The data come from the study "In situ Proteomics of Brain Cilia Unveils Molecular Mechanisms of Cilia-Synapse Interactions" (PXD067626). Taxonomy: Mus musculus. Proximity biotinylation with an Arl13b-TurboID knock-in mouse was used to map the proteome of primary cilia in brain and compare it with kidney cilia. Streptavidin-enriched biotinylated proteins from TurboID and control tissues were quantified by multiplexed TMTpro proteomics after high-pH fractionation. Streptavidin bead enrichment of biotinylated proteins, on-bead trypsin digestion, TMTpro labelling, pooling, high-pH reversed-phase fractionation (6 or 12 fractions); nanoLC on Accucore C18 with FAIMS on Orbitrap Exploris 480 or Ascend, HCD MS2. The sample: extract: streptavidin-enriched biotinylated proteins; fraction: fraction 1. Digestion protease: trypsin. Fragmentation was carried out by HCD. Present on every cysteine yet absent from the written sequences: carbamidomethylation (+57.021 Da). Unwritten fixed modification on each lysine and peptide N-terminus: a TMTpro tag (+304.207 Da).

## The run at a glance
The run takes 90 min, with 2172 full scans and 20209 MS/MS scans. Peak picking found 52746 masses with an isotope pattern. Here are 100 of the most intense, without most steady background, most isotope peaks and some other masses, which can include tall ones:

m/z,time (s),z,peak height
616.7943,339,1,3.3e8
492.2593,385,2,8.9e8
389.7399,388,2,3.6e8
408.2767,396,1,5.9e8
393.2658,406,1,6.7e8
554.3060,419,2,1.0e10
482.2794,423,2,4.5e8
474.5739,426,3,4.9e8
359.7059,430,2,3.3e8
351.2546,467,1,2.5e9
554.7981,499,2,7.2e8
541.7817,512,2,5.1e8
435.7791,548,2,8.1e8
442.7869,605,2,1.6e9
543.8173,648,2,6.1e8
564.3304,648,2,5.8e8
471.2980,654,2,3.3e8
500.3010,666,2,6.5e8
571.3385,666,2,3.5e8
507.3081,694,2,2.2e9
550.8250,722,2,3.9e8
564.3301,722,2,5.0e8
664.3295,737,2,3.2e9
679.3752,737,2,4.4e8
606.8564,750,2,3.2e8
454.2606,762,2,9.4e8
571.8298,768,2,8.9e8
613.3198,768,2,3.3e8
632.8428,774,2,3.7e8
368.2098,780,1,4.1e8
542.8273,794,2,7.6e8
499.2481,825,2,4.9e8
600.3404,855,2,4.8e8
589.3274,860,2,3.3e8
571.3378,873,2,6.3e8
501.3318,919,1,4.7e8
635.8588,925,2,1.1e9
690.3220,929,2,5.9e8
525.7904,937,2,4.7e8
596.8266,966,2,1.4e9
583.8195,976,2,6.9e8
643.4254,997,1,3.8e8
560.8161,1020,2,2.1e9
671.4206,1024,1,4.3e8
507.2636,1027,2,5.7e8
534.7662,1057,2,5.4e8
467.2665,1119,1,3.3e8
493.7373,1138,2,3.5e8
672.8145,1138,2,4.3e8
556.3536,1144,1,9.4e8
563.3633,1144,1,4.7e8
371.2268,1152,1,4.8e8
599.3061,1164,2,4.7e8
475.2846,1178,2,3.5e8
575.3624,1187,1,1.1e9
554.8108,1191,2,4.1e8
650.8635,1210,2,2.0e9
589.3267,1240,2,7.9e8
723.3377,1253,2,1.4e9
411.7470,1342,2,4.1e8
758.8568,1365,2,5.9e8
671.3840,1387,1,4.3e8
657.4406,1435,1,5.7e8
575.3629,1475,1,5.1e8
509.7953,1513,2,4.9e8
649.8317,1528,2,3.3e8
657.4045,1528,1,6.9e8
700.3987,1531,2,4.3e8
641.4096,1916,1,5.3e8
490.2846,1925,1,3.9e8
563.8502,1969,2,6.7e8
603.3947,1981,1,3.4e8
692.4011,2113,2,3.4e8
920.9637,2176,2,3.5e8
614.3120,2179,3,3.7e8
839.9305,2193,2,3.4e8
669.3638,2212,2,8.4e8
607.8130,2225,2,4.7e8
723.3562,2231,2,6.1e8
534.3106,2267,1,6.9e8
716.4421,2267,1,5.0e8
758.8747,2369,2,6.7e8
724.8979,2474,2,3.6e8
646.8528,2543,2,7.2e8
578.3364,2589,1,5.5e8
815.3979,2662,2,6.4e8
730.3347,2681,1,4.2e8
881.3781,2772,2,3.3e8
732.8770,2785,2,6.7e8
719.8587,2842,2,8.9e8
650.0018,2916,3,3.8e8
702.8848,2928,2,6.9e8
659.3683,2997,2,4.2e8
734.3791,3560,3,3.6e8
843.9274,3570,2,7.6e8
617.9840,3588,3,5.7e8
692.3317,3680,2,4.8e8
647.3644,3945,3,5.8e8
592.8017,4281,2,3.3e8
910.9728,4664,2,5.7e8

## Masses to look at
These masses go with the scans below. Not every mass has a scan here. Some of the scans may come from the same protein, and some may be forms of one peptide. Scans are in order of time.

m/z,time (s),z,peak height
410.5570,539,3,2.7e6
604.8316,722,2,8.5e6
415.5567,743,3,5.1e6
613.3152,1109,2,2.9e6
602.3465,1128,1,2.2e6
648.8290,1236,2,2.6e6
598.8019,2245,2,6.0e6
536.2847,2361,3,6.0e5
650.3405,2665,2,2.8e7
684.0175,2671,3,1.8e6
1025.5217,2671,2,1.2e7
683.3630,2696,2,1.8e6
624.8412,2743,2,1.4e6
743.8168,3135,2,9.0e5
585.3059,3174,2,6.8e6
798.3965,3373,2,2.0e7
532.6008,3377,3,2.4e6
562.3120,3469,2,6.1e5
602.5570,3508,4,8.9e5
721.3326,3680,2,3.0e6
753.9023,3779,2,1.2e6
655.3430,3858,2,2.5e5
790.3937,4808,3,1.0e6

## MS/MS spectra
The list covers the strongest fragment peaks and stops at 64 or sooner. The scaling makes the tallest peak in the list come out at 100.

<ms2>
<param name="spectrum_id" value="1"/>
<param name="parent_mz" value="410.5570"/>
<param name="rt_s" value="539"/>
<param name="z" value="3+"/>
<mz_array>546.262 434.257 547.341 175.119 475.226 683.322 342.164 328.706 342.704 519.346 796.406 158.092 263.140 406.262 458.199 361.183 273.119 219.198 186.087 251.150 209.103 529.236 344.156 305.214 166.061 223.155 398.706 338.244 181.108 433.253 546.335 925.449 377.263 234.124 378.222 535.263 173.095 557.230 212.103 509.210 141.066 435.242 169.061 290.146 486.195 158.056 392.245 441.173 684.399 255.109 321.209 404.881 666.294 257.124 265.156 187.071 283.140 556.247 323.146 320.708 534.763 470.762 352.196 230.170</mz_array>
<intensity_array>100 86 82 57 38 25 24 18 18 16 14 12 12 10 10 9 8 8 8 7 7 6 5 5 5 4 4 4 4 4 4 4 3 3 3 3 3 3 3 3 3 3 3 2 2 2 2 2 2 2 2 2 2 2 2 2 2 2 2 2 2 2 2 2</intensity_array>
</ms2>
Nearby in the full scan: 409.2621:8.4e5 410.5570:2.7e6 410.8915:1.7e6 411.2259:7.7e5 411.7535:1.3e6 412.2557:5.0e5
Proposed peptide: ELHANADR
Match probability: 0.99
Protein: Spectrin alpha chain, non-erythrocytic 1 (Sptan1, P16546)
Ions assigned:
| m/z | ion |
|---|---|
| 158.09 | y1-NH3 |
| 175.12 | y1 |
| 181.11 | int HA-CO |
| 186.09 | int AN |
| 187.07 | int AD |
| 209.10 | int HA |
| 223.16 | int LH-CO |
| 251.15 | int LH |
| 257.12 | int ANA |
| 273.12 | y2-NH3 |
| 290.15 | y2 |
| 305.21 | intact tag |
| 323.15 | int HAN |
| 342.16 | y6++ |
| 342.70 | b3++ |
| 344.16 | y3-NH3 |
| 361.18 | y3 |
| 378.22 | b4++ |
| 398.71 | y7++ |
| 404.88 | precursor-NH3+++ |
| 406.26 | a1 |
| 434.26 | b1 |
| 435.24 | b5++ |
| 458.20 | y4-NH3 |
| 470.76 | b6++ |
| 475.23 | y4 |
| 519.35 | a2 |
| 529.24 | y5-NH3 |
| 546.26 | y5 |
| 547.34 | b2 |
| 666.29 | y6-NH3 |
| 683.32 | y6 |
| 684.40 | b3 |
| 796.41 | y7 |

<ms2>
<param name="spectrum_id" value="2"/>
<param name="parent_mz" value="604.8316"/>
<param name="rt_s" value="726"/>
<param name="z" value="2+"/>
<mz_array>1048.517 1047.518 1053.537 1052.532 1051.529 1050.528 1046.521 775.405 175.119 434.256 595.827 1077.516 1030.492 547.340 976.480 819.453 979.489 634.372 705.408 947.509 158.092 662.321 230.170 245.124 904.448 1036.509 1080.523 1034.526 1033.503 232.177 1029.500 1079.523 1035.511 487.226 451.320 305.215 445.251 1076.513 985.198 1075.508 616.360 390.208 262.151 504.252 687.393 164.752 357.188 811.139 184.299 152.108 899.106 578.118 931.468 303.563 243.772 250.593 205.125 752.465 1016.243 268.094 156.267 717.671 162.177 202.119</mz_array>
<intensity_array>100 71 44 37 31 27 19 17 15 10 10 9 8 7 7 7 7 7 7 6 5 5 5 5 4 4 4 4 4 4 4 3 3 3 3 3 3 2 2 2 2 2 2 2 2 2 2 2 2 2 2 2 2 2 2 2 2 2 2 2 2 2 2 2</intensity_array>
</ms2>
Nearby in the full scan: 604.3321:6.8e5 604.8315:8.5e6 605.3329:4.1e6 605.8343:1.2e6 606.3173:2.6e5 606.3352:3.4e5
Proposed peptide: ELSANQSR
Match probability: 0.99
Protein: Spectrin alpha chain, non-erythrocytic 1 (Sptan1, P16546)
Ions assigned:
| m/z | ion |
|---|---|
| 158.09 | y1-NH3 |
| 175.12 | y1 |
| 245.12 | y2-NH3 |
| 262.15 | y2 |
| 305.22 | intact tag |
| 390.21 | y3 |
| 434.26 | b1 |
| 487.23 | y4-NH3 |
| 504.25 | y4 |
| 547.34 | b2 |
| 595.83 | precursor-H2O++ |
| 616.36 | b3-H2O |
| 634.37 | b3 |
| 662.32 | y6 |
| 687.39 | b4-H2O |
| 705.41 | b4 |
| 775.41 | y7 |
| 819.45 | b5 |
| 947.51 | b6 |

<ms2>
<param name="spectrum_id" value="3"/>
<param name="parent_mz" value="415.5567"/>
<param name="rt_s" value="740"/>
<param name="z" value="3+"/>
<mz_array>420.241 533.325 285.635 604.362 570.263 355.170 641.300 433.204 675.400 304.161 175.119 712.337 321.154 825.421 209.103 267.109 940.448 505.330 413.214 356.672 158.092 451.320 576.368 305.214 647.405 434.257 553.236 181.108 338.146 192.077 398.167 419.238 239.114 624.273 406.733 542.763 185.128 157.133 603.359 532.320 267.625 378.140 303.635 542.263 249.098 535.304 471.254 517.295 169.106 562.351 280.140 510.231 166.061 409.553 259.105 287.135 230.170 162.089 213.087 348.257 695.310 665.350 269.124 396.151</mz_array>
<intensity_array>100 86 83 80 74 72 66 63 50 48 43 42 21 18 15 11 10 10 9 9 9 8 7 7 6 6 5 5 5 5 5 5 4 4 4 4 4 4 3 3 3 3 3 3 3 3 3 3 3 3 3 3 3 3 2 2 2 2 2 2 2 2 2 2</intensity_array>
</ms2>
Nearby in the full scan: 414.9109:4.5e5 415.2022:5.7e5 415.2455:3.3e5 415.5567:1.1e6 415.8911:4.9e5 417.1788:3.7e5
Proposed peptide: DLAAHEER
Match probability: 0.99
Protein: Spectrin alpha chain, non-erythrocytic 1 (Sptan1, P16546)
Ions assigned:
| m/z | ion |
|---|---|
| 157.13 | int LA-CO |
| 158.09 | y1-NH3 |
| 175.12 | y1 |
| 181.11 | int AH-CO |
| 185.13 | int LA |
| 209.10 | int AH |
| 239.11 | int HE-CO |
| 249.10 | int HE-H2O |
| 267.11 | int HE |
| 280.14 | int AAH |
| 285.64 | y4++ |
| 287.14 | y2-NH3 |
| 304.16 | y2 |
| 305.21 | intact tag |
| 321.15 | y5++ |
| 338.15 | int AHE |
| 356.67 | y6++ |
| 378.14 | int HEE-H2O |
| 396.15 | int HEE |
| 406.73 | b5++ |
| 409.55 | precursor-H2O+++ |
| 413.21 | y7++ |
| 420.24 | b1 |
| 433.20 | y3 |
| 471.25 | b6++ |
| 505.33 | a2 |
| 533.33 | b2 |
| 553.24 | y4-NH3 |
| 570.26 | y4 |
| 576.37 | a3 |
| 604.36 | b3 |
| 624.27 | y5-NH3 |
| 641.30 | y5 |
| 647.41 | a4 |
| 675.40 | b4 |
| 695.31 | y6-NH3 |
| 712.34 | y6 |
| 825.42 | y7 |

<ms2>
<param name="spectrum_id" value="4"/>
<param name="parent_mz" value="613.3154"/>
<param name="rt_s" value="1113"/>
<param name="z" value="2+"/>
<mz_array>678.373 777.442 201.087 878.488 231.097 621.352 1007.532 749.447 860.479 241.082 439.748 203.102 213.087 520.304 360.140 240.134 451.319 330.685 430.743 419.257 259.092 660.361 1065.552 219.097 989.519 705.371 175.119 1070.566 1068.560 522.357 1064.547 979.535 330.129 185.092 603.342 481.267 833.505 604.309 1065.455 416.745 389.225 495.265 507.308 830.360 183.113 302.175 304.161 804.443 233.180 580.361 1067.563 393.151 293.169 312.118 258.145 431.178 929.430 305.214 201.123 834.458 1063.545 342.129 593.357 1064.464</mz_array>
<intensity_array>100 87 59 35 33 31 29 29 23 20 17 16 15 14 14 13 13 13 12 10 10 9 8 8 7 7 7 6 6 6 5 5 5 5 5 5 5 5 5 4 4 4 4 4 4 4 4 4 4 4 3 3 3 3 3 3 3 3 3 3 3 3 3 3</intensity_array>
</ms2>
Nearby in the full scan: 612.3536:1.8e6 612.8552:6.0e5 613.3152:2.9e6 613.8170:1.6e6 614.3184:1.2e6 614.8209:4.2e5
Proposed peptide: NTTGVTEEA
Match probability: 0.99
Protein: Spectrin alpha chain, non-erythrocytic 1 (Sptan1, P16546)
Ions assigned:
| m/z | ion |
|---|---|
| 183.11 | int VT-H2O |
| 185.09 | int TT-H2O |
| 201.09 | y2-H2O |
| 201.12 | int VT |
| 203.10 | int TT |
| 213.09 | int TE-H2O |
| 219.10 | y2 |
| 231.10 | int TE |
| 240.13 | int TGV-H2O |
| 241.08 | int EE-H2O |
| 258.15 | int TGV |
| 259.09 | int EE |
| 305.21 | intact tag |
| 330.13 | y3-H2O |
| 342.13 | int TEE-H2O |
| 360.14 | int TEE |
| 419.26 | b1 |
| 431.18 | y4-H2O |
| 520.30 | b2 |
| 593.36 | a3 |
| 603.34 | b3-H2O |
| 604.31 | precursor-H2O++ |
| 621.35 | b3 |
| 660.36 | b4-H2O |
| 678.37 | b4 |
| 749.45 | a5 |
| 777.44 | b5 |
| 860.48 | b6-H2O |
| 878.49 | b6 |
| 979.54 | a7 |
| 989.52 | b7-H2O |
| 1007.53 | b7 |

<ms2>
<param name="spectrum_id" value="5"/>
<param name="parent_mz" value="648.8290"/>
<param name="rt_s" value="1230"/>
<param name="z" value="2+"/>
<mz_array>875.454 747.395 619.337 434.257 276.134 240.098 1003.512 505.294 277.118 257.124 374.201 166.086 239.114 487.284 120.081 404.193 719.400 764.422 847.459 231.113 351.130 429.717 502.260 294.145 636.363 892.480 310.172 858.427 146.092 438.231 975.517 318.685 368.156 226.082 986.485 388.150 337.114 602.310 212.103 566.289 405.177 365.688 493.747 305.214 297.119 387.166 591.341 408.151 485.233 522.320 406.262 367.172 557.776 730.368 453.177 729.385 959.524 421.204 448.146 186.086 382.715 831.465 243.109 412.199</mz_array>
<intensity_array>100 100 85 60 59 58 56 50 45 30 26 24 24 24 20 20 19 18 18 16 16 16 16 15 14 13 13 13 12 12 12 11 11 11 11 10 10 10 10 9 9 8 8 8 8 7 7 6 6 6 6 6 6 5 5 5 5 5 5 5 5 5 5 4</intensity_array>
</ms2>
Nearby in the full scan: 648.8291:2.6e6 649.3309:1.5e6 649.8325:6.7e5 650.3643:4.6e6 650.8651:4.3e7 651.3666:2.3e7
Proposed peptide: EANQQQQF
Match probability: 0.99
Protein: Spectrin alpha chain, non-erythrocytic 1 (Sptan1, P16546)
Ions assigned:
| m/z | ion |
|---|---|
| 120.08 | immonium F |
| 166.09 | y1 |
| 186.09 | int AN |
| 243.11 | int NQ |
| 257.12 | int QQ |
| 276.13 | y2-H2O |
| 277.12 | y2-NH3 |
| 294.15 | y2 |
| 305.21 | intact tag |
| 404.19 | y3-H2O |
| 405.18 | y3-NH3 |
| 406.26 | a1 |
| 434.26 | b1 |
| 487.28 | b2-H2O |
| 505.29 | b2 |
| 591.34 | a3 |
| 602.31 | b3-NH3 |
| 619.34 | b3 |
| 719.40 | a4 |
| 729.39 | b4-H2O |
| 730.37 | b4-NH3 |
| 747.40 | b4 |
| 847.46 | a5 |
| 858.43 | b5-NH3 |
| 875.45 | b5 |
| 975.52 | a6 |
| 986.49 | b6-NH3 |
| 1003.51 | b6 |

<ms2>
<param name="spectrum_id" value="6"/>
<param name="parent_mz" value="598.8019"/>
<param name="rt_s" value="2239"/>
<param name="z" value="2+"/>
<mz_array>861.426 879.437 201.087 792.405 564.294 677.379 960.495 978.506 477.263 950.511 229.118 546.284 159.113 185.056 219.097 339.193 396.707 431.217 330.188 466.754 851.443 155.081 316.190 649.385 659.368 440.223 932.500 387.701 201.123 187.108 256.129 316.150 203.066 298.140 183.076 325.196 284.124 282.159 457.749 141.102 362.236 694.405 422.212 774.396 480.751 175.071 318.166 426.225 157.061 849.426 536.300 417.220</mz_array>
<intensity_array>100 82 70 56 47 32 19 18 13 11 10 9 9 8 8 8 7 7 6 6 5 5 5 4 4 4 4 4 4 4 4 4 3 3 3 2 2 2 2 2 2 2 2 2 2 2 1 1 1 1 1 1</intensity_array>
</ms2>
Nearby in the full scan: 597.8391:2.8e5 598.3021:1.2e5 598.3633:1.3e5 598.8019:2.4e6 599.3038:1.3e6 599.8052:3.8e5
Proposed peptide: GDSLDSVEA
Match probability: 0.99
Protein: Spectrin alpha chain, non-erythrocytic 1 (Sptan1, P16546)
Ions assigned:
| m/z | ion |
|---|---|
| 159.11 | int SV-CO |
| 175.07 | int DS-CO |
| 185.06 | int DS-H2O |
| 187.11 | int SV |
| 201.09 | y2-H2O |
| 201.12 | int SL |
| 203.07 | int DS |
| 219.10 | y2 |
| 229.12 | int LD |
| 298.14 | int DSL-H2O |
| 316.15 | int DSL |
| 318.17 | y3 |
| 362.24 | b1 |
| 477.26 | b2 |
| 536.30 | a3 |
| 546.28 | b3-H2O |
| 564.29 | b3 |
| 649.39 | a4 |
| 659.37 | b4-H2O |
| 677.38 | b4 |
| 774.40 | b5-H2O |
| 792.41 | b5 |
| 851.44 | a6 |
| 861.43 | b6-H2O |
| 879.44 | b6 |
| 950.51 | a7 |
| 960.50 | b7-H2O |
| 978.51 | b7 |

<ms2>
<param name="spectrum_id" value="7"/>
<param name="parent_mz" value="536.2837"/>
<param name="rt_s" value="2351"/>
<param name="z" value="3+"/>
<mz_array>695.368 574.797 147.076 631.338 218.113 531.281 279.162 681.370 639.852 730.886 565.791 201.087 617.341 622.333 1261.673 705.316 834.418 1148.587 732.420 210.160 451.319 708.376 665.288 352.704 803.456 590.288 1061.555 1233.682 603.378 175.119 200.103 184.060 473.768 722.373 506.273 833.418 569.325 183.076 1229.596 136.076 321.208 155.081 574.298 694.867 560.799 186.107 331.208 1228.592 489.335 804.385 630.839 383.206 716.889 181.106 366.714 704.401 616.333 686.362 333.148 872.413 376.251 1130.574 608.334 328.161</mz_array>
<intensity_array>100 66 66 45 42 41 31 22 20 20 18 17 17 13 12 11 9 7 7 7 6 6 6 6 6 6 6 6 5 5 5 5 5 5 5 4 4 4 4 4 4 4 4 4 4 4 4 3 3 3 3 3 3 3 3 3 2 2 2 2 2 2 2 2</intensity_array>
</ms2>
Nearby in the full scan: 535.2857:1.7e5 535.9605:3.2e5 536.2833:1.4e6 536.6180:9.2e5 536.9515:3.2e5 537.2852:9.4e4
Proposed peptide: RQDLEDSLQAQ
Match probability: 0.99
Protein: Spectrin alpha chain, non-erythrocytic 1 (Sptan1, P16546)
Ions assigned:
| m/z | ion |
|---|---|
| 147.08 | y1 |
| 200.10 | y2-H2O |
| 201.09 | y2-NH3 |
| 218.11 | y2 |
| 328.16 | y3-H2O |
| 352.70 | b3++ |
| 473.77 | b5++ |
| 531.28 | b6++ |
| 565.79 | b7-H2O++ |
| 574.80 | b7++ |
| 622.33 | b8-H2O++ |
| 631.34 | b8++ |
| 686.36 | b9-H2O++ |
| 695.37 | b9++ |
| 704.40 | b3 |
| 722.37 | b10-NH3++ |
| 730.89 | b10++ |
| 1061.56 | b6 |
| 1130.57 | b7-H2O |
| 1148.59 | b7 |
| 1233.68 | a8 |
| 1261.67 | b8 |

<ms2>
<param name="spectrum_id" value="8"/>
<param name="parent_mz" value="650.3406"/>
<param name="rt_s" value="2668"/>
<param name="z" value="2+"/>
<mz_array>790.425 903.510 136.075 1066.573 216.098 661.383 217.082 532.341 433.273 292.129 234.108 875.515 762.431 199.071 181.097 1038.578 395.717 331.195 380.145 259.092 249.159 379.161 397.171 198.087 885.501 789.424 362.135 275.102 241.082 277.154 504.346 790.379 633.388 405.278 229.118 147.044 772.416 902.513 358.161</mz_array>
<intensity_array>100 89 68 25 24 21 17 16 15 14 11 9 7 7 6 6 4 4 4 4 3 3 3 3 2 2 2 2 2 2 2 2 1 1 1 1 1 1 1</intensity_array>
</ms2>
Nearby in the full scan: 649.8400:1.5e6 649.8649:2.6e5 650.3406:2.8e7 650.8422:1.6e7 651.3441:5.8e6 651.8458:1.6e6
Proposed peptide: QVEELYQS
Match probability: 0.99
Protein: Spectrin alpha chain, non-erythrocytic 1 (Sptan1, P16546)
Ions assigned:
| m/z | ion |
|---|---|
| 136.08 | immonium Y |
| 216.10 | y2-H2O |
| 217.08 | y2-NH3 |
| 229.12 | int VE |
| 234.11 | y2 |
| 241.08 | int EE-H2O |
| 249.16 | int LY-CO |
| 259.09 | int EE |
| 277.15 | int LY |
| 292.13 | int YQ |
| 358.16 | int VEE |
| 379.16 | y3-H2O |
| 380.15 | y3-NH3 |
| 397.17 | y3 |
| 405.28 | a1 |
| 433.27 | b1 |
| 504.35 | a2 |
| 532.34 | b2 |
| 633.39 | a3 |
| 661.38 | b3 |
| 762.43 | a4 |
| 772.42 | b4-H2O |
| 790.43 | b4 |
| 875.52 | a5 |
| 885.50 | b5-H2O |
| 903.51 | b5 |
| 1038.58 | a6 |
| 1066.57 | b6 |

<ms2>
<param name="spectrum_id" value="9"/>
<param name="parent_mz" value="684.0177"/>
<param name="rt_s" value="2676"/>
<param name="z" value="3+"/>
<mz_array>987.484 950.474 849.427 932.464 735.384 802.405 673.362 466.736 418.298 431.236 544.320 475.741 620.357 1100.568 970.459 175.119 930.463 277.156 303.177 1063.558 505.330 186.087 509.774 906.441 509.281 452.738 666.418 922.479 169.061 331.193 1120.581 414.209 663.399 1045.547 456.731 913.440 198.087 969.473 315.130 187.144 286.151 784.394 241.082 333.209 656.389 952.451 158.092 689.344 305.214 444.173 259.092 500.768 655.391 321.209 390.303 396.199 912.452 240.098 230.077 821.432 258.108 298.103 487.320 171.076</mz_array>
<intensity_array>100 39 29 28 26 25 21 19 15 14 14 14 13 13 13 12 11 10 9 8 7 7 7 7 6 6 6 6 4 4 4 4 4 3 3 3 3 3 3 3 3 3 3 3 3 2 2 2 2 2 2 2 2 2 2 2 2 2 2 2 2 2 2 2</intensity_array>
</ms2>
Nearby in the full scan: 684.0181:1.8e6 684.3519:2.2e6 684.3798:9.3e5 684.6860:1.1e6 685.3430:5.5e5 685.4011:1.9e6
Proposed peptide: LSDDNTIGQEEIQQR
Match probability: 0.99
Protein: Spectrin alpha chain, non-erythrocytic 1 (Sptan1, P16546)
Ions assigned:
| m/z | ion |
|---|---|
| 158.09 | y1-NH3 |
| 175.12 | y1 |
| 186.09 | int GQ |
| 230.08 | int DN |
| 240.10 | int QE-H2O |
| 241.08 | int EE-H2O |
| 258.11 | int QE |
| 259.09 | int EE |
| 286.15 | y2-NH3 |
| 303.18 | y2 |
| 305.21 | intact tag |
| 315.13 | int GQE |
| 390.30 | a1 |
| 414.21 | y3-NH3 |
| 418.30 | b1 |
| 431.24 | y3 |
| 444.17 | int GQEE |
| 456.73 | y7-H2O++ |
| 487.32 | b2-H2O |
| 505.33 | b2 |
| 544.32 | y4 |
| 620.36 | b3 |
| 673.36 | y5 |
| 735.38 | b4 |
| 784.39 | y6-H2O |
| 802.41 | y6 |
| 821.43 | a5 |
| 849.43 | b5 |
| 912.45 | y7-H2O |
| 913.44 | y7-NH3 |
| 922.48 | a6 |
| 930.46 | y7 |
| 932.46 | b6-H2O |
| 950.47 | b6 |
| 969.47 | y8-H2O |
| 970.46 | y8-NH3 |
| 987.48 | y8 |
| 1045.55 | b7-H2O |
| 1063.56 | b7 |
| 1100.57 | y9 |
| 1120.58 | b8 |

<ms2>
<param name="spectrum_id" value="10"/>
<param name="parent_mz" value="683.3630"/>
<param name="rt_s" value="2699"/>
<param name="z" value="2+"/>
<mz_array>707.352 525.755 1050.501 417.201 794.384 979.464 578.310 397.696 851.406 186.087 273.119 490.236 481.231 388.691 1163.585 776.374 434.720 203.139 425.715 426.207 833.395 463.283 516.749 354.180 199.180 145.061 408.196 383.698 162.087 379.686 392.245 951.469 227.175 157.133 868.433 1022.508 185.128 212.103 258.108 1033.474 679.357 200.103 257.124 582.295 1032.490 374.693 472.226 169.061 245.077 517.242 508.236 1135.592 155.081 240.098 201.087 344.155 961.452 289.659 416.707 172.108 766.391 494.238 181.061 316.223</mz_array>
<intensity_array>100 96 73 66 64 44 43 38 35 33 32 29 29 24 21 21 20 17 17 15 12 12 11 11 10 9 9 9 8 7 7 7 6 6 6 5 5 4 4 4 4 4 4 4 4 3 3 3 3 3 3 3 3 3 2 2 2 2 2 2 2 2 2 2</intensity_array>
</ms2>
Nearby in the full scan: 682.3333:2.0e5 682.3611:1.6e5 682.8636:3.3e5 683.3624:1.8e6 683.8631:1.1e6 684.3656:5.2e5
Proposed peptide: SADESGQALLA
Match probability: 0.99
Protein: Spectrin alpha chain, non-erythrocytic 1 (Sptan1, P16546)
Ions assigned:
| m/z | ion |
|---|---|
| 145.06 | int SG |
| 172.11 | int QA-CO |
| 185.13 | y2-H2O |
| 186.09 | int GQ |
| 199.18 | int LL-CO |
| 200.10 | int QA |
| 203.14 | y2 |
| 227.18 | int LL |
| 245.08 | int DE |
| 257.12 | int GQA |
| 273.12 | int SGQ |
| 316.22 | y3 |
| 344.16 | int SGQA |
| 392.25 | b1 |
| 463.28 | b2 |
| 578.31 | b3 |
| 679.36 | a4 |
| 707.35 | b4 |
| 766.39 | a5 |
| 776.37 | b5-H2O |
| 794.38 | b5 |
| 833.40 | b6-H2O |
| 851.41 | b6 |
| 951.47 | a7 |
| 961.45 | b7-H2O |
| 979.46 | b7 |
| 1022.51 | a8 |
| 1032.49 | b8-H2O |
| 1033.47 | b8-NH3 |
| 1050.50 | b8 |
| 1135.59 | a9 |
| 1163.59 | b9 |

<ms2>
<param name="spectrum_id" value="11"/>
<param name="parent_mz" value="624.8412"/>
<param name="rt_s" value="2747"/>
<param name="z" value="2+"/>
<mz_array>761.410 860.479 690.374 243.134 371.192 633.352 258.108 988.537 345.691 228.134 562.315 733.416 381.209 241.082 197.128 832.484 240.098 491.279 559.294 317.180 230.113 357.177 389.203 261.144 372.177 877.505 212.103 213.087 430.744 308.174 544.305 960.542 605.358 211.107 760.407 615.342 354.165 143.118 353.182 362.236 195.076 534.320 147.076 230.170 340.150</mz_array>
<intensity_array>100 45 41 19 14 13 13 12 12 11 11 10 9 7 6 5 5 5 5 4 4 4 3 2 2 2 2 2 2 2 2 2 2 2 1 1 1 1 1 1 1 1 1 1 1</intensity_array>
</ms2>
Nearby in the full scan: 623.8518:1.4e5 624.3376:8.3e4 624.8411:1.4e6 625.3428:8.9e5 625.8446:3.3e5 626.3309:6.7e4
Proposed peptide: GEAAGAVQEL
Match probability: 0.99
Protein: ProSAAS (Pcsk1n, Q9QXV0)
Ions assigned:
| m/z | ion |
|---|---|
| 228.13 | int VQ |
| 230.11 | int QE-CO |
| 240.10 | int QE-H2O |
| 243.13 | y2-H2O |
| 258.11 | int QE |
| 261.14 | y2 |
| 357.18 | int VQE |
| 362.24 | b1 |
| 371.19 | y3-H2O |
| 372.18 | y3-NH3 |
| 389.20 | y3 |
| 491.28 | b2 |
| 534.32 | a3 |
| 544.31 | b3-H2O |
| 562.32 | b3 |
| 605.36 | a4 |
| 615.34 | b4-H2O |
| 633.35 | b4 |
| 690.37 | b5 |
| 733.42 | a6 |
| 761.41 | b6 |
| 832.48 | a7 |
| 860.48 | b7 |
| 960.54 | a8 |
| 988.54 | b8 |

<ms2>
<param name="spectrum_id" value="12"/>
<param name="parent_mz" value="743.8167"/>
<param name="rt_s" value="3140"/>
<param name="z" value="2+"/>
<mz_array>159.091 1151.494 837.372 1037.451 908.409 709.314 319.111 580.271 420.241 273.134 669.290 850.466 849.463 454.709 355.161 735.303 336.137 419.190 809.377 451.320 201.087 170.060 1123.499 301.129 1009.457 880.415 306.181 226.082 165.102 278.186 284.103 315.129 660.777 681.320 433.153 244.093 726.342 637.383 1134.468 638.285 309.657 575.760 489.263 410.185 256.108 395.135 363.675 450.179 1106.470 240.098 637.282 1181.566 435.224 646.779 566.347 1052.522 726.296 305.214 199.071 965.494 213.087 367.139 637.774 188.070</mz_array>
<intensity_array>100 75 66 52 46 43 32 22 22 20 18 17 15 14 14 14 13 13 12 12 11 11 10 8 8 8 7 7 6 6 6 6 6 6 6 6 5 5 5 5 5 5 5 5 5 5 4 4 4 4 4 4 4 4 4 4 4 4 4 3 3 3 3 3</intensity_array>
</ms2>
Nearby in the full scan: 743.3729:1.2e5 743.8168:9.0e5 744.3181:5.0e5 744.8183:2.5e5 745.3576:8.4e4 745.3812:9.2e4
Proposed peptide: DCEQAENWM
Match probability: 0.99
Protein: Spectrin alpha chain, non-erythrocytic 1 (Sptan1, P16546)
Ions assigned:
| m/z | ion |
|---|---|
| 159.09 | immonium W |
| 201.09 | int AE |
| 226.08 | int EN-H2O |
| 244.09 | int EN |
| 273.13 | int NW-CO |
| 301.13 | int NW |
| 305.21 | intact tag |
| 315.13 | int AEN |
| 336.14 | y2 |
| 420.24 | b1 |
| 433.15 | y3-NH3 |
| 450.18 | y3 |
| 580.27 | b2 |
| 681.32 | a3 |
| 709.31 | b3 |
| 735.30 | precursor-NH3++ |
| 809.38 | a4 |
| 837.37 | b4 |
| 880.42 | a5 |
| 908.41 | b5 |
| 1009.46 | a6 |
| 1037.45 | b6 |
| 1123.50 | a7 |
| 1134.47 | b7-NH3 |
| 1151.49 | b7 |

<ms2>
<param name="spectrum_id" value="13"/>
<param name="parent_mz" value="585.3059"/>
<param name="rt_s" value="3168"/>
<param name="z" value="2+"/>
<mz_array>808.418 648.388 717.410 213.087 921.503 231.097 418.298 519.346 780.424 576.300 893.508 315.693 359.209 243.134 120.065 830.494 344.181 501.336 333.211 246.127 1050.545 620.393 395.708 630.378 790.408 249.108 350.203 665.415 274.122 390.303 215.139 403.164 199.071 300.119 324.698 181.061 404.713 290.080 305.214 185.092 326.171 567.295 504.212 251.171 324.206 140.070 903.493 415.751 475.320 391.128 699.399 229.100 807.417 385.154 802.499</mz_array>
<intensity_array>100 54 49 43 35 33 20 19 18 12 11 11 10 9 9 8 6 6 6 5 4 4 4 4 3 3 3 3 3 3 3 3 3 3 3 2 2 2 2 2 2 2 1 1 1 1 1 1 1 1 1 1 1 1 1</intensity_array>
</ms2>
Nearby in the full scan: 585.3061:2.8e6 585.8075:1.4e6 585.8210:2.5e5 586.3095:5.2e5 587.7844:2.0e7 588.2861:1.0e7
Proposed peptide: LTECLET
Match probability: 0.99
Protein: AP-2 complex subunit alpha-2 (Ap2a2, P17427)
Ions assigned:
| m/z | ion |
|---|---|
| 120.07 | y1 |
| 215.14 | int LE-CO |
| 231.10 | y2-H2O |
| 243.13 | int LE |
| 246.13 | int CL-CO |
| 249.11 | y2 |
| 274.12 | int CL |
| 290.08 | int EC |
| 305.21 | intact tag |
| 344.18 | y3-H2O |
| 385.15 | int ECL-H2O |
| 390.30 | a1 |
| 391.13 | int TEC |
| 403.16 | int ECL |
| 418.30 | b1 |
| 501.34 | b2-H2O |
| 504.21 | y4-H2O |
| 519.35 | b2 |
| 576.30 | precursor-H2O++ |
| 620.39 | a3 |
| 630.38 | b3-H2O |
| 648.39 | b3 |
| 780.42 | a4 |
| 790.41 | b4-H2O |
| 808.42 | b4 |
| 893.51 | a5 |
| 903.49 | b5-H2O |
| 921.50 | b5 |
| 1050.55 | b6 |

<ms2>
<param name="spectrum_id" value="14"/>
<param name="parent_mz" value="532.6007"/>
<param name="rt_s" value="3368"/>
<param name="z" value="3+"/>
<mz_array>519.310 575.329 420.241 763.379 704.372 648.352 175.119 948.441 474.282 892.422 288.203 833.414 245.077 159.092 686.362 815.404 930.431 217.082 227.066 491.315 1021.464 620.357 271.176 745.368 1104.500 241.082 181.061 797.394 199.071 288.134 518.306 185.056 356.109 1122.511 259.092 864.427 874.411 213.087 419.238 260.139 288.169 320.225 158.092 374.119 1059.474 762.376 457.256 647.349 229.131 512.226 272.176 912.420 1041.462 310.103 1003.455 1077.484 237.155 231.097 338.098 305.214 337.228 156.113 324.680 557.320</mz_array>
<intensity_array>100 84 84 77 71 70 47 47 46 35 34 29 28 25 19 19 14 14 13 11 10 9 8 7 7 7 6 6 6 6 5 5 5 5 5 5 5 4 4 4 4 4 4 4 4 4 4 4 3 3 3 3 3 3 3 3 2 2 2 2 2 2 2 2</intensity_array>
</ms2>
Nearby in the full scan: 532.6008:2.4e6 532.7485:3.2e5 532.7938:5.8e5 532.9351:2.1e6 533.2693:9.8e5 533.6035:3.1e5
Proposed peptide: DVEDEETWIR
Match probability: 0.99
Protein: Spectrin alpha chain, non-erythrocytic 1 (Sptan1, P16546)
Ions assigned:
| m/z | ion |
|---|---|
| 158.09 | y1-NH3 |
| 159.09 | immonium W |
| 175.12 | y1 |
| 213.09 | int ET-H2O |
| 217.08 | int ED-CO |
| 227.07 | int ED-H2O |
| 229.13 | y3-NH3++ |
| 231.10 | int ET |
| 241.08 | int EE-H2O |
| 245.08 | int ED |
| 259.09 | int EE |
| 260.14 | int TW-CO |
| 271.18 | y2-NH3 |
| 288.13 | int TW |
| 288.17 | y4++ |
| 288.20 | y2 |
| 305.21 | intact tag |
| 356.11 | int EDE-H2O |
| 374.12 | int EDE |
| 420.24 | b1 |
| 457.26 | y3-NH3 |
| 474.28 | y3 |
| 491.32 | a2 |
| 519.31 | b2 |
| 557.32 | y4-H2O |
| 575.33 | y4 |
| 620.36 | a3 |
| 648.35 | b3 |
| 686.36 | y5-H2O |
| 704.37 | y5 |
| 745.37 | b4-H2O |
| 763.38 | b4 |
| 815.40 | y6-H2O |
| 833.41 | y6 |
| 864.43 | a5 |
| 874.41 | b5-H2O |
| 892.42 | b5 |
| 930.43 | y7-H2O |
| 948.44 | y7 |
| 1003.46 | b6-H2O |
| 1021.46 | b6 |
| 1059.47 | y8-H2O |
| 1077.48 | y8 |
| 1104.50 | b7-H2O |
| 1122.51 | b7 |

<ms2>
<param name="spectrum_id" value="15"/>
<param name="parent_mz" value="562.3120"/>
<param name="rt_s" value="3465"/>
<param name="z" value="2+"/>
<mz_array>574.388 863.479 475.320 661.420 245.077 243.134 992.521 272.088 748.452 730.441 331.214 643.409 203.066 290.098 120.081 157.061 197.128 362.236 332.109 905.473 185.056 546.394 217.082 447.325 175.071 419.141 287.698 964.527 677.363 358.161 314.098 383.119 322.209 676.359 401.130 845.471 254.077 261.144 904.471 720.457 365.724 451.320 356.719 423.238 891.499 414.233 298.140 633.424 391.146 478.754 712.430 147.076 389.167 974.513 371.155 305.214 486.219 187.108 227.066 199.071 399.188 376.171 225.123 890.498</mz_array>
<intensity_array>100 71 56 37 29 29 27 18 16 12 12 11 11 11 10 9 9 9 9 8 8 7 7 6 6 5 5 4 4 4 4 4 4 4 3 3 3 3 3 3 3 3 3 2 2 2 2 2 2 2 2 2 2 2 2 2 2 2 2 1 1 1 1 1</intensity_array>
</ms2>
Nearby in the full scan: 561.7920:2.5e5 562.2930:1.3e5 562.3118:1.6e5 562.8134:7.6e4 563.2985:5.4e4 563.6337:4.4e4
Proposed peptide: GLVSSDEL
Match probability: 0.99
Protein: Spectrin alpha chain, non-erythrocytic 1 (Sptan1, P16546)
Ions assigned:
| m/z | ion |
|---|---|
| 147.08 | int SS-CO |
| 157.06 | int SS-H2O |
| 175.07 | int SS |
| 185.06 | int SD-H2O |
| 187.11 | int VS |
| 203.07 | int SD |
| 217.08 | int DE-CO |
| 227.07 | int DE-H2O |
| 243.13 | y2-H2O |
| 245.08 | int DE |
| 261.14 | y2 |
| 272.09 | int SSD-H2O |
| 290.10 | int SSD |
| 305.21 | intact tag |
| 314.10 | int SDE-H2O |
| 332.11 | int SDE |
| 358.16 | y3-H2O |
| 362.24 | b1 |
| 376.17 | y3 |
| 389.17 | int VSSD |
| 419.14 | int SSDE |
| 447.33 | a2 |
| 475.32 | b2 |
| 546.39 | a3 |
| 574.39 | b3 |
| 633.42 | a4 |
| 643.41 | b4-H2O |
| 661.42 | b4 |
| 720.46 | a5 |
| 730.44 | b5-H2O |
| 748.45 | b5 |
| 845.47 | b6-H2O |
| 863.48 | b6 |
| 964.53 | a7 |
| 974.51 | b7-H2O |
| 992.52 | b7 |

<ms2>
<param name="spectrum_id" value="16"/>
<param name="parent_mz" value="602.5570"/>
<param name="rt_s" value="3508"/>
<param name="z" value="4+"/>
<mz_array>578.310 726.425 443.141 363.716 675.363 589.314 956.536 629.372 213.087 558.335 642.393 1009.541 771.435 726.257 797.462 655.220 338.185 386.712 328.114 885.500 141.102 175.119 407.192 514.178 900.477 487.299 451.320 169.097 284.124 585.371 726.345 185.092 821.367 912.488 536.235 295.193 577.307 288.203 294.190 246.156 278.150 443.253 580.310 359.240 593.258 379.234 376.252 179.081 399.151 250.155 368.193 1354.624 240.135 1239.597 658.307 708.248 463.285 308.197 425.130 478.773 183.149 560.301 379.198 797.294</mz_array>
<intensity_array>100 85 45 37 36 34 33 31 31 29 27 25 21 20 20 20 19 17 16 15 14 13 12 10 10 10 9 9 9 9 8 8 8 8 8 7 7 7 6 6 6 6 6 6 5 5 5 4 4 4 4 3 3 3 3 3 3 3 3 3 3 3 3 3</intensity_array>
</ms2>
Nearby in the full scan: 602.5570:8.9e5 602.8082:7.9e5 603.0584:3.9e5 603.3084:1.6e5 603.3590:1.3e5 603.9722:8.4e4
Proposed peptide: ASDPPLAPDDDPDAPAAQLAR
Match probability: 0.99
Protein: ProSAAS (Pcsk1n, Q9QXV0)
Ions assigned:
| m/z | ion |
|---|---|
| 141.10 | int AP-CO |
| 169.10 | int AP |
| 175.12 | y1 |
| 185.09 | int DP-CO |
| 213.09 | int DP |
| 240.14 | int APA |
| 246.16 | y2 |
| 284.12 | int APD |
| 308.20 | int PPL |
| 328.11 | int PDD |
| 359.24 | y3 |
| 363.72 | y7++ |
| 368.19 | int PAAQ |
| 376.25 | b1 |
| 379.23 | int PPLA |
| 399.15 | int APDD |
| 443.14 | int PDDD |
| 463.29 | b2 |
| 487.30 | y4 |
| 558.34 | y5 |
| 560.30 | b3-H2O |
| 578.31 | b3 |
| 629.37 | y6 |
| 655.22 | int PDDDPD |
| 675.36 | b4 |
| 726.35 | y14++ |
| 726.43 | y7 |
| 797.46 | y8 |
| 885.50 | b6 |
| 912.49 | y9 |
| 956.54 | b7 |
| 1009.54 | y10 |
| 1239.60 | y12 |
| 1354.62 | y13 |

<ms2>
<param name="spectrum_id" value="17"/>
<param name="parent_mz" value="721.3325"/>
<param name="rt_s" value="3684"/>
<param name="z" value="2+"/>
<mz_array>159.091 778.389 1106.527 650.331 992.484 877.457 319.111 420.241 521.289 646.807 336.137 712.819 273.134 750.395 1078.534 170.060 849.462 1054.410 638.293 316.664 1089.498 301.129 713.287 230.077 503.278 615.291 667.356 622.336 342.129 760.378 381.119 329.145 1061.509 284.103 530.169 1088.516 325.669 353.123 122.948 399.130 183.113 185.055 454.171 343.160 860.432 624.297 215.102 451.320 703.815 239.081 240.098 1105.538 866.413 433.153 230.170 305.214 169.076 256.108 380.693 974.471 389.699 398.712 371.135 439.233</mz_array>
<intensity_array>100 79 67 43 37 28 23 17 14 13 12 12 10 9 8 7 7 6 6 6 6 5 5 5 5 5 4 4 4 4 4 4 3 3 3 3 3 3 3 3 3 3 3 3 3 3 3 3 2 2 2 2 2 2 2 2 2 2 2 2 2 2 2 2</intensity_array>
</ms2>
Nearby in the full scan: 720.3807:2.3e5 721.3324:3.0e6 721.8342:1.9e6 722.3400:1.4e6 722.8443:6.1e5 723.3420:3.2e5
Proposed peptide: DTEQVDNWM
Match probability: 0.99
Protein: Spectrin alpha chain, non-erythrocytic 1 (Sptan1, P16546)
Ions assigned:
| m/z | ion |
|---|---|
| 159.09 | immonium W |
| 215.10 | int VD |
| 230.08 | int DN |
| 273.13 | int NW-CO |
| 301.13 | int NW |
| 305.21 | intact tag |
| 329.15 | int VDN |
| 336.14 | y2 |
| 343.16 | int QVD |
| 420.24 | b1 |
| 433.15 | y3-NH3 |
| 503.28 | b2-H2O |
| 521.29 | b2 |
| 622.34 | a3 |
| 650.33 | b3 |
| 712.82 | precursor-NH3++ |
| 750.40 | a4 |
| 760.38 | b4-H2O |
| 778.39 | b4 |
| 849.46 | a5 |
| 860.43 | b5-NH3 |
| 877.46 | b5 |
| 974.47 | b6-H2O |
| 992.48 | b6 |
| 1078.53 | a7 |
| 1088.52 | b7-H2O |
| 1089.50 | b7-NH3 |
| 1106.53 | b7 |

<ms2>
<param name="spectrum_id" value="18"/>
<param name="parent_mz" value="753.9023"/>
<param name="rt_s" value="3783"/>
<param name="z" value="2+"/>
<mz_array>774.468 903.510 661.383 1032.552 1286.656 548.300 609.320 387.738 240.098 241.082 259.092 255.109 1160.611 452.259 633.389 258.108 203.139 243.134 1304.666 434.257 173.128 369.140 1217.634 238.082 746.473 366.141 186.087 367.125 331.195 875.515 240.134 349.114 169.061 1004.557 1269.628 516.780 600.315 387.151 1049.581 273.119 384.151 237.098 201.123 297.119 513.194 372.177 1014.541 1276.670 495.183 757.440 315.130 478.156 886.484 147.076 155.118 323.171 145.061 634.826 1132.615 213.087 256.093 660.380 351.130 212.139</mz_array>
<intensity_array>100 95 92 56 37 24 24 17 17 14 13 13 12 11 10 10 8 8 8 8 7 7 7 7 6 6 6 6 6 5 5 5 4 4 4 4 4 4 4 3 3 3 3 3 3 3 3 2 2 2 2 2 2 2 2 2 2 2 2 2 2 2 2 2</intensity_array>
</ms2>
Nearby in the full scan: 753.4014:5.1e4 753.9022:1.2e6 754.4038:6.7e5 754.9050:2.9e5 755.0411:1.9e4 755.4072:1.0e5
Proposed peptide: ENLLEEQGSIA
Match probability: 0.99
Protein: Spectrin alpha chain, non-erythrocytic 1 (Sptan1, P16546)
Ions assigned:
| m/z | ion |
|---|---|
| 145.06 | int GS |
| 173.13 | int SI-CO |
| 186.09 | int QG |
| 201.12 | int SI |
| 203.14 | y2 |
| 240.10 | int EQ-H2O |
| 241.08 | int EE-H2O |
| 243.13 | int LE |
| 255.11 | int QGS-H2O |
| 258.11 | int EQ |
| 259.09 | int EE |
| 273.12 | int QGS |
| 297.12 | int EQG-H2O |
| 315.13 | int EQG |
| 369.14 | int EEQ-H2O |
| 372.18 | int LEE |
| 387.15 | int EEQ |
| 434.26 | b1 |
| 548.30 | b2 |
| 633.39 | a3 |
| 661.38 | b3 |
| 746.47 | a4 |
| 757.44 | b4-NH3 |
| 774.47 | b4 |
| 875.52 | a5 |
| 886.48 | b5-NH3 |
| 903.51 | b5 |
| 1004.56 | a6 |
| 1014.54 | b6-H2O |
| 1032.55 | b6 |
| 1132.62 | a7 |
| 1160.61 | b7 |
| 1217.63 | b8 |
| 1276.67 | a9 |
| 1286.66 | b9-H2O |
| 1304.67 | b9 |

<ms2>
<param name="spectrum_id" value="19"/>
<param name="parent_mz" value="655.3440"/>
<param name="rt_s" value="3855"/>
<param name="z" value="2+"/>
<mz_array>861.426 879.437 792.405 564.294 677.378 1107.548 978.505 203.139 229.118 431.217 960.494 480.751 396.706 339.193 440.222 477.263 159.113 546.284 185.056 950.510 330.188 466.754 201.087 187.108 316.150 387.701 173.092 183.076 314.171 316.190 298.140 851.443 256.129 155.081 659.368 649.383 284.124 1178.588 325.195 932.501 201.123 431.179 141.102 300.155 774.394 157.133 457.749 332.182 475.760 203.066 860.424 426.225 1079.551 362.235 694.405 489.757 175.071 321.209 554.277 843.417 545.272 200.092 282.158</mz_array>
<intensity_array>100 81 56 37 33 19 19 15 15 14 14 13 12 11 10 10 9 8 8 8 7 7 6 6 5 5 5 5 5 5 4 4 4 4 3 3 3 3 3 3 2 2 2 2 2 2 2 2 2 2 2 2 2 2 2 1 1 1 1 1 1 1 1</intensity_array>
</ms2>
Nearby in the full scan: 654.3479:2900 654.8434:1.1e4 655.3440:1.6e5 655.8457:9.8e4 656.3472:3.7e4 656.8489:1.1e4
Compared with scan 6, the neutral mass is about 113.08 Da heavier. Shared peaks include scan 6's b1, b2, b3, b4, b5, b6 and b7. Moved by the same mass: scan 6's y2 to 332.18 (y3 here).
Proposed peptide: GDSLDSVEAL
Match probability: 0.99
Protein: Spectrin alpha chain, non-erythrocytic 1 (Sptan1, P16546)
Ions assigned:
| m/z | ion |
|---|---|
| 159.11 | int SV-CO |
| 173.09 | int EA-CO |
| 175.07 | int DS-CO |
| 183.08 | int EA-H2O |
| 185.06 | int DS-H2O |
| 187.11 | int SV |
| 201.09 | int EA |
| 201.12 | int SL |
| 203.07 | int DS |
| 203.14 | y2 |
| 229.12 | int LD |
| 298.14 | int DSL-H2O |
| 300.16 | int VEA |
| 314.17 | y3-H2O |
| 316.15 | int DSL |
| 332.18 | y3 |
| 362.24 | b1 |
| 431.18 | int DSLD |
| 477.26 | b2 |
| 546.28 | b3-H2O |
| 564.29 | b3 |
| 649.38 | a4 |
| 659.37 | b4-H2O |
| 677.38 | b4 |
| 774.39 | b5-H2O |
| 792.41 | b5 |
| 851.44 | a6 |
| 861.43 | b6-H2O |
| 879.44 | b6 |
| 950.51 | a7 |
| 960.49 | b7-H2O |
| 978.51 | b7 |
| 1079.55 | a8 |
| 1107.55 | b8 |
| 1178.59 | b9 |

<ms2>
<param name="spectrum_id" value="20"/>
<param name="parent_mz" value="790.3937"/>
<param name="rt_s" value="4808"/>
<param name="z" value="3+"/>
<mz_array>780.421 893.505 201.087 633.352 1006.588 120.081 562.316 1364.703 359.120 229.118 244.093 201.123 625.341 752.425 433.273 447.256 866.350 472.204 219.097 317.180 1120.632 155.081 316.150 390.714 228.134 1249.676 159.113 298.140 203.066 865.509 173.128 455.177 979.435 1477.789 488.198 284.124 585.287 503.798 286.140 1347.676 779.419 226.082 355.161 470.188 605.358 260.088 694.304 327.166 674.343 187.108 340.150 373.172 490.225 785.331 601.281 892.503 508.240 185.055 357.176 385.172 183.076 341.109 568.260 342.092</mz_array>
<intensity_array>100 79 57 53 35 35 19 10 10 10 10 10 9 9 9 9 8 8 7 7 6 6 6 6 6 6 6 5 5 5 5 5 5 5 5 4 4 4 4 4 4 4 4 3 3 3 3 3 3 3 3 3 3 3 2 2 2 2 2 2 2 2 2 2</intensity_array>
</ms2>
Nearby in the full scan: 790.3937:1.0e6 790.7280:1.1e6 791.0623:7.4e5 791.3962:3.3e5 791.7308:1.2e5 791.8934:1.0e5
Proposed peptide: QEAFLLNEDLGDSLDSVEA
Match probability: 0.99
Protein: Spectrin alpha chain, non-erythrocytic 1 (Sptan1, P16546)
Ions assigned:
| m/z | ion |
|---|---|
| 120.08 | immonium F |
| 159.11 | int SV-CO |
| 173.13 | int SL-CO |
| 185.06 | int DS-H2O |
| 187.11 | int SV |
| 201.09 | y2-H2O |
| 201.12 | int SL |
| 203.07 | int DS |
| 219.10 | y2 |
| 226.08 | int NE-H2O |
| 228.13 | int LN |
| 229.12 | int DL |
| 244.09 | int NE |
| 260.09 | int GDS |
| 286.14 | int DLG |
| 298.14 | int DSL-H2O |
| 316.15 | int DSL |
| 341.11 | int NED-H2O |
| 357.18 | int LNE |
| 359.12 | int NED |
| 373.17 | int LGDS |
| 433.27 | b1 |
| 472.20 | int LNED |
| 562.32 | b2 |
| 605.36 | a3 |
| 633.35 | b3 |
| 752.43 | a4 |
| 780.42 | b4 |
| 865.51 | a5 |
| 893.51 | b5 |
| 1006.59 | b6 |
| 1120.63 | b7 |
| 1249.68 | b8 |
| 1347.68 | b9-NH3 |
| 1364.70 | b9 |
| 1477.79 | b10 |

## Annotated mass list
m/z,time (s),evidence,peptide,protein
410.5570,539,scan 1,ELHANADR,Sptan1
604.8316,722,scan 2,ELSANQSR,Sptan1
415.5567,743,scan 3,DLAAHEER,Sptan1
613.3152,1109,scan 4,NTTGVTEEA,Sptan1
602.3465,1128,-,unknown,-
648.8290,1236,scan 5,EANQQQQF,Sptan1
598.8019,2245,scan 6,GDSLDSVEA,Sptan1
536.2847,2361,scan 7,RQDLEDSLQAQ,Sptan1
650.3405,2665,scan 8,QVEELYQS,Sptan1
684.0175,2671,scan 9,LSDDNTIGQEEIQQR,Sptan1
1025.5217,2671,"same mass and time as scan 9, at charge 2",LSDDNTIGQEEIQQR,Sptan1
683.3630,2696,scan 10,SADESGQALLA,Sptan1
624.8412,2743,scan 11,GEAAGAVQEL,Pcsk1n
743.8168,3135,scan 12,DCEQAENWM,Sptan1
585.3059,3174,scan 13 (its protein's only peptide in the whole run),LTECLET,Ap2a2 (rests on one peptide)
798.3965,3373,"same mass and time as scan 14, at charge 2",DVEDEETWIR,Sptan1
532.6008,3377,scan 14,DVEDEETWIR,Sptan1
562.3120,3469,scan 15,GLVSSDEL,Sptan1
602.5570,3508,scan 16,ASDPPLAPDDDPDAPAAQLAR,Pcsk1n
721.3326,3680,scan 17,DTEQVDNWM,Sptan1
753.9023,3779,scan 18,ENLLEEQGSIA,Sptan1
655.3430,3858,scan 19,GDSLDSVEAL,Sptan1
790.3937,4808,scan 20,QEAFLLNEDLGDSLDSVEA,Sptan1

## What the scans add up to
- Scans 1, 2, 3, 4, 5, 6, 7, 8, 9, 10, 12, 14, 15, 17, 18, 19 and 20: 17 peptides of Spectrin alpha chain, non-erythrocytic 1 (Sptan1, P16546). These scans cover residues 197-204, 419-429, 475-483, 486-505, 620-627, 676-683, 792-801, 883-893, 1033-1043, 1068-1075, 1360-1367, 1453-1461, 1598-1605, 1830-1844 and 2316-2324 of its 2472 residues.
- Scans 11 and 16: 2 peptides of ProSAAS (Pcsk1n, Q9QXV0). These scans cover residues 66-75 and 118-138 of its 258 residues.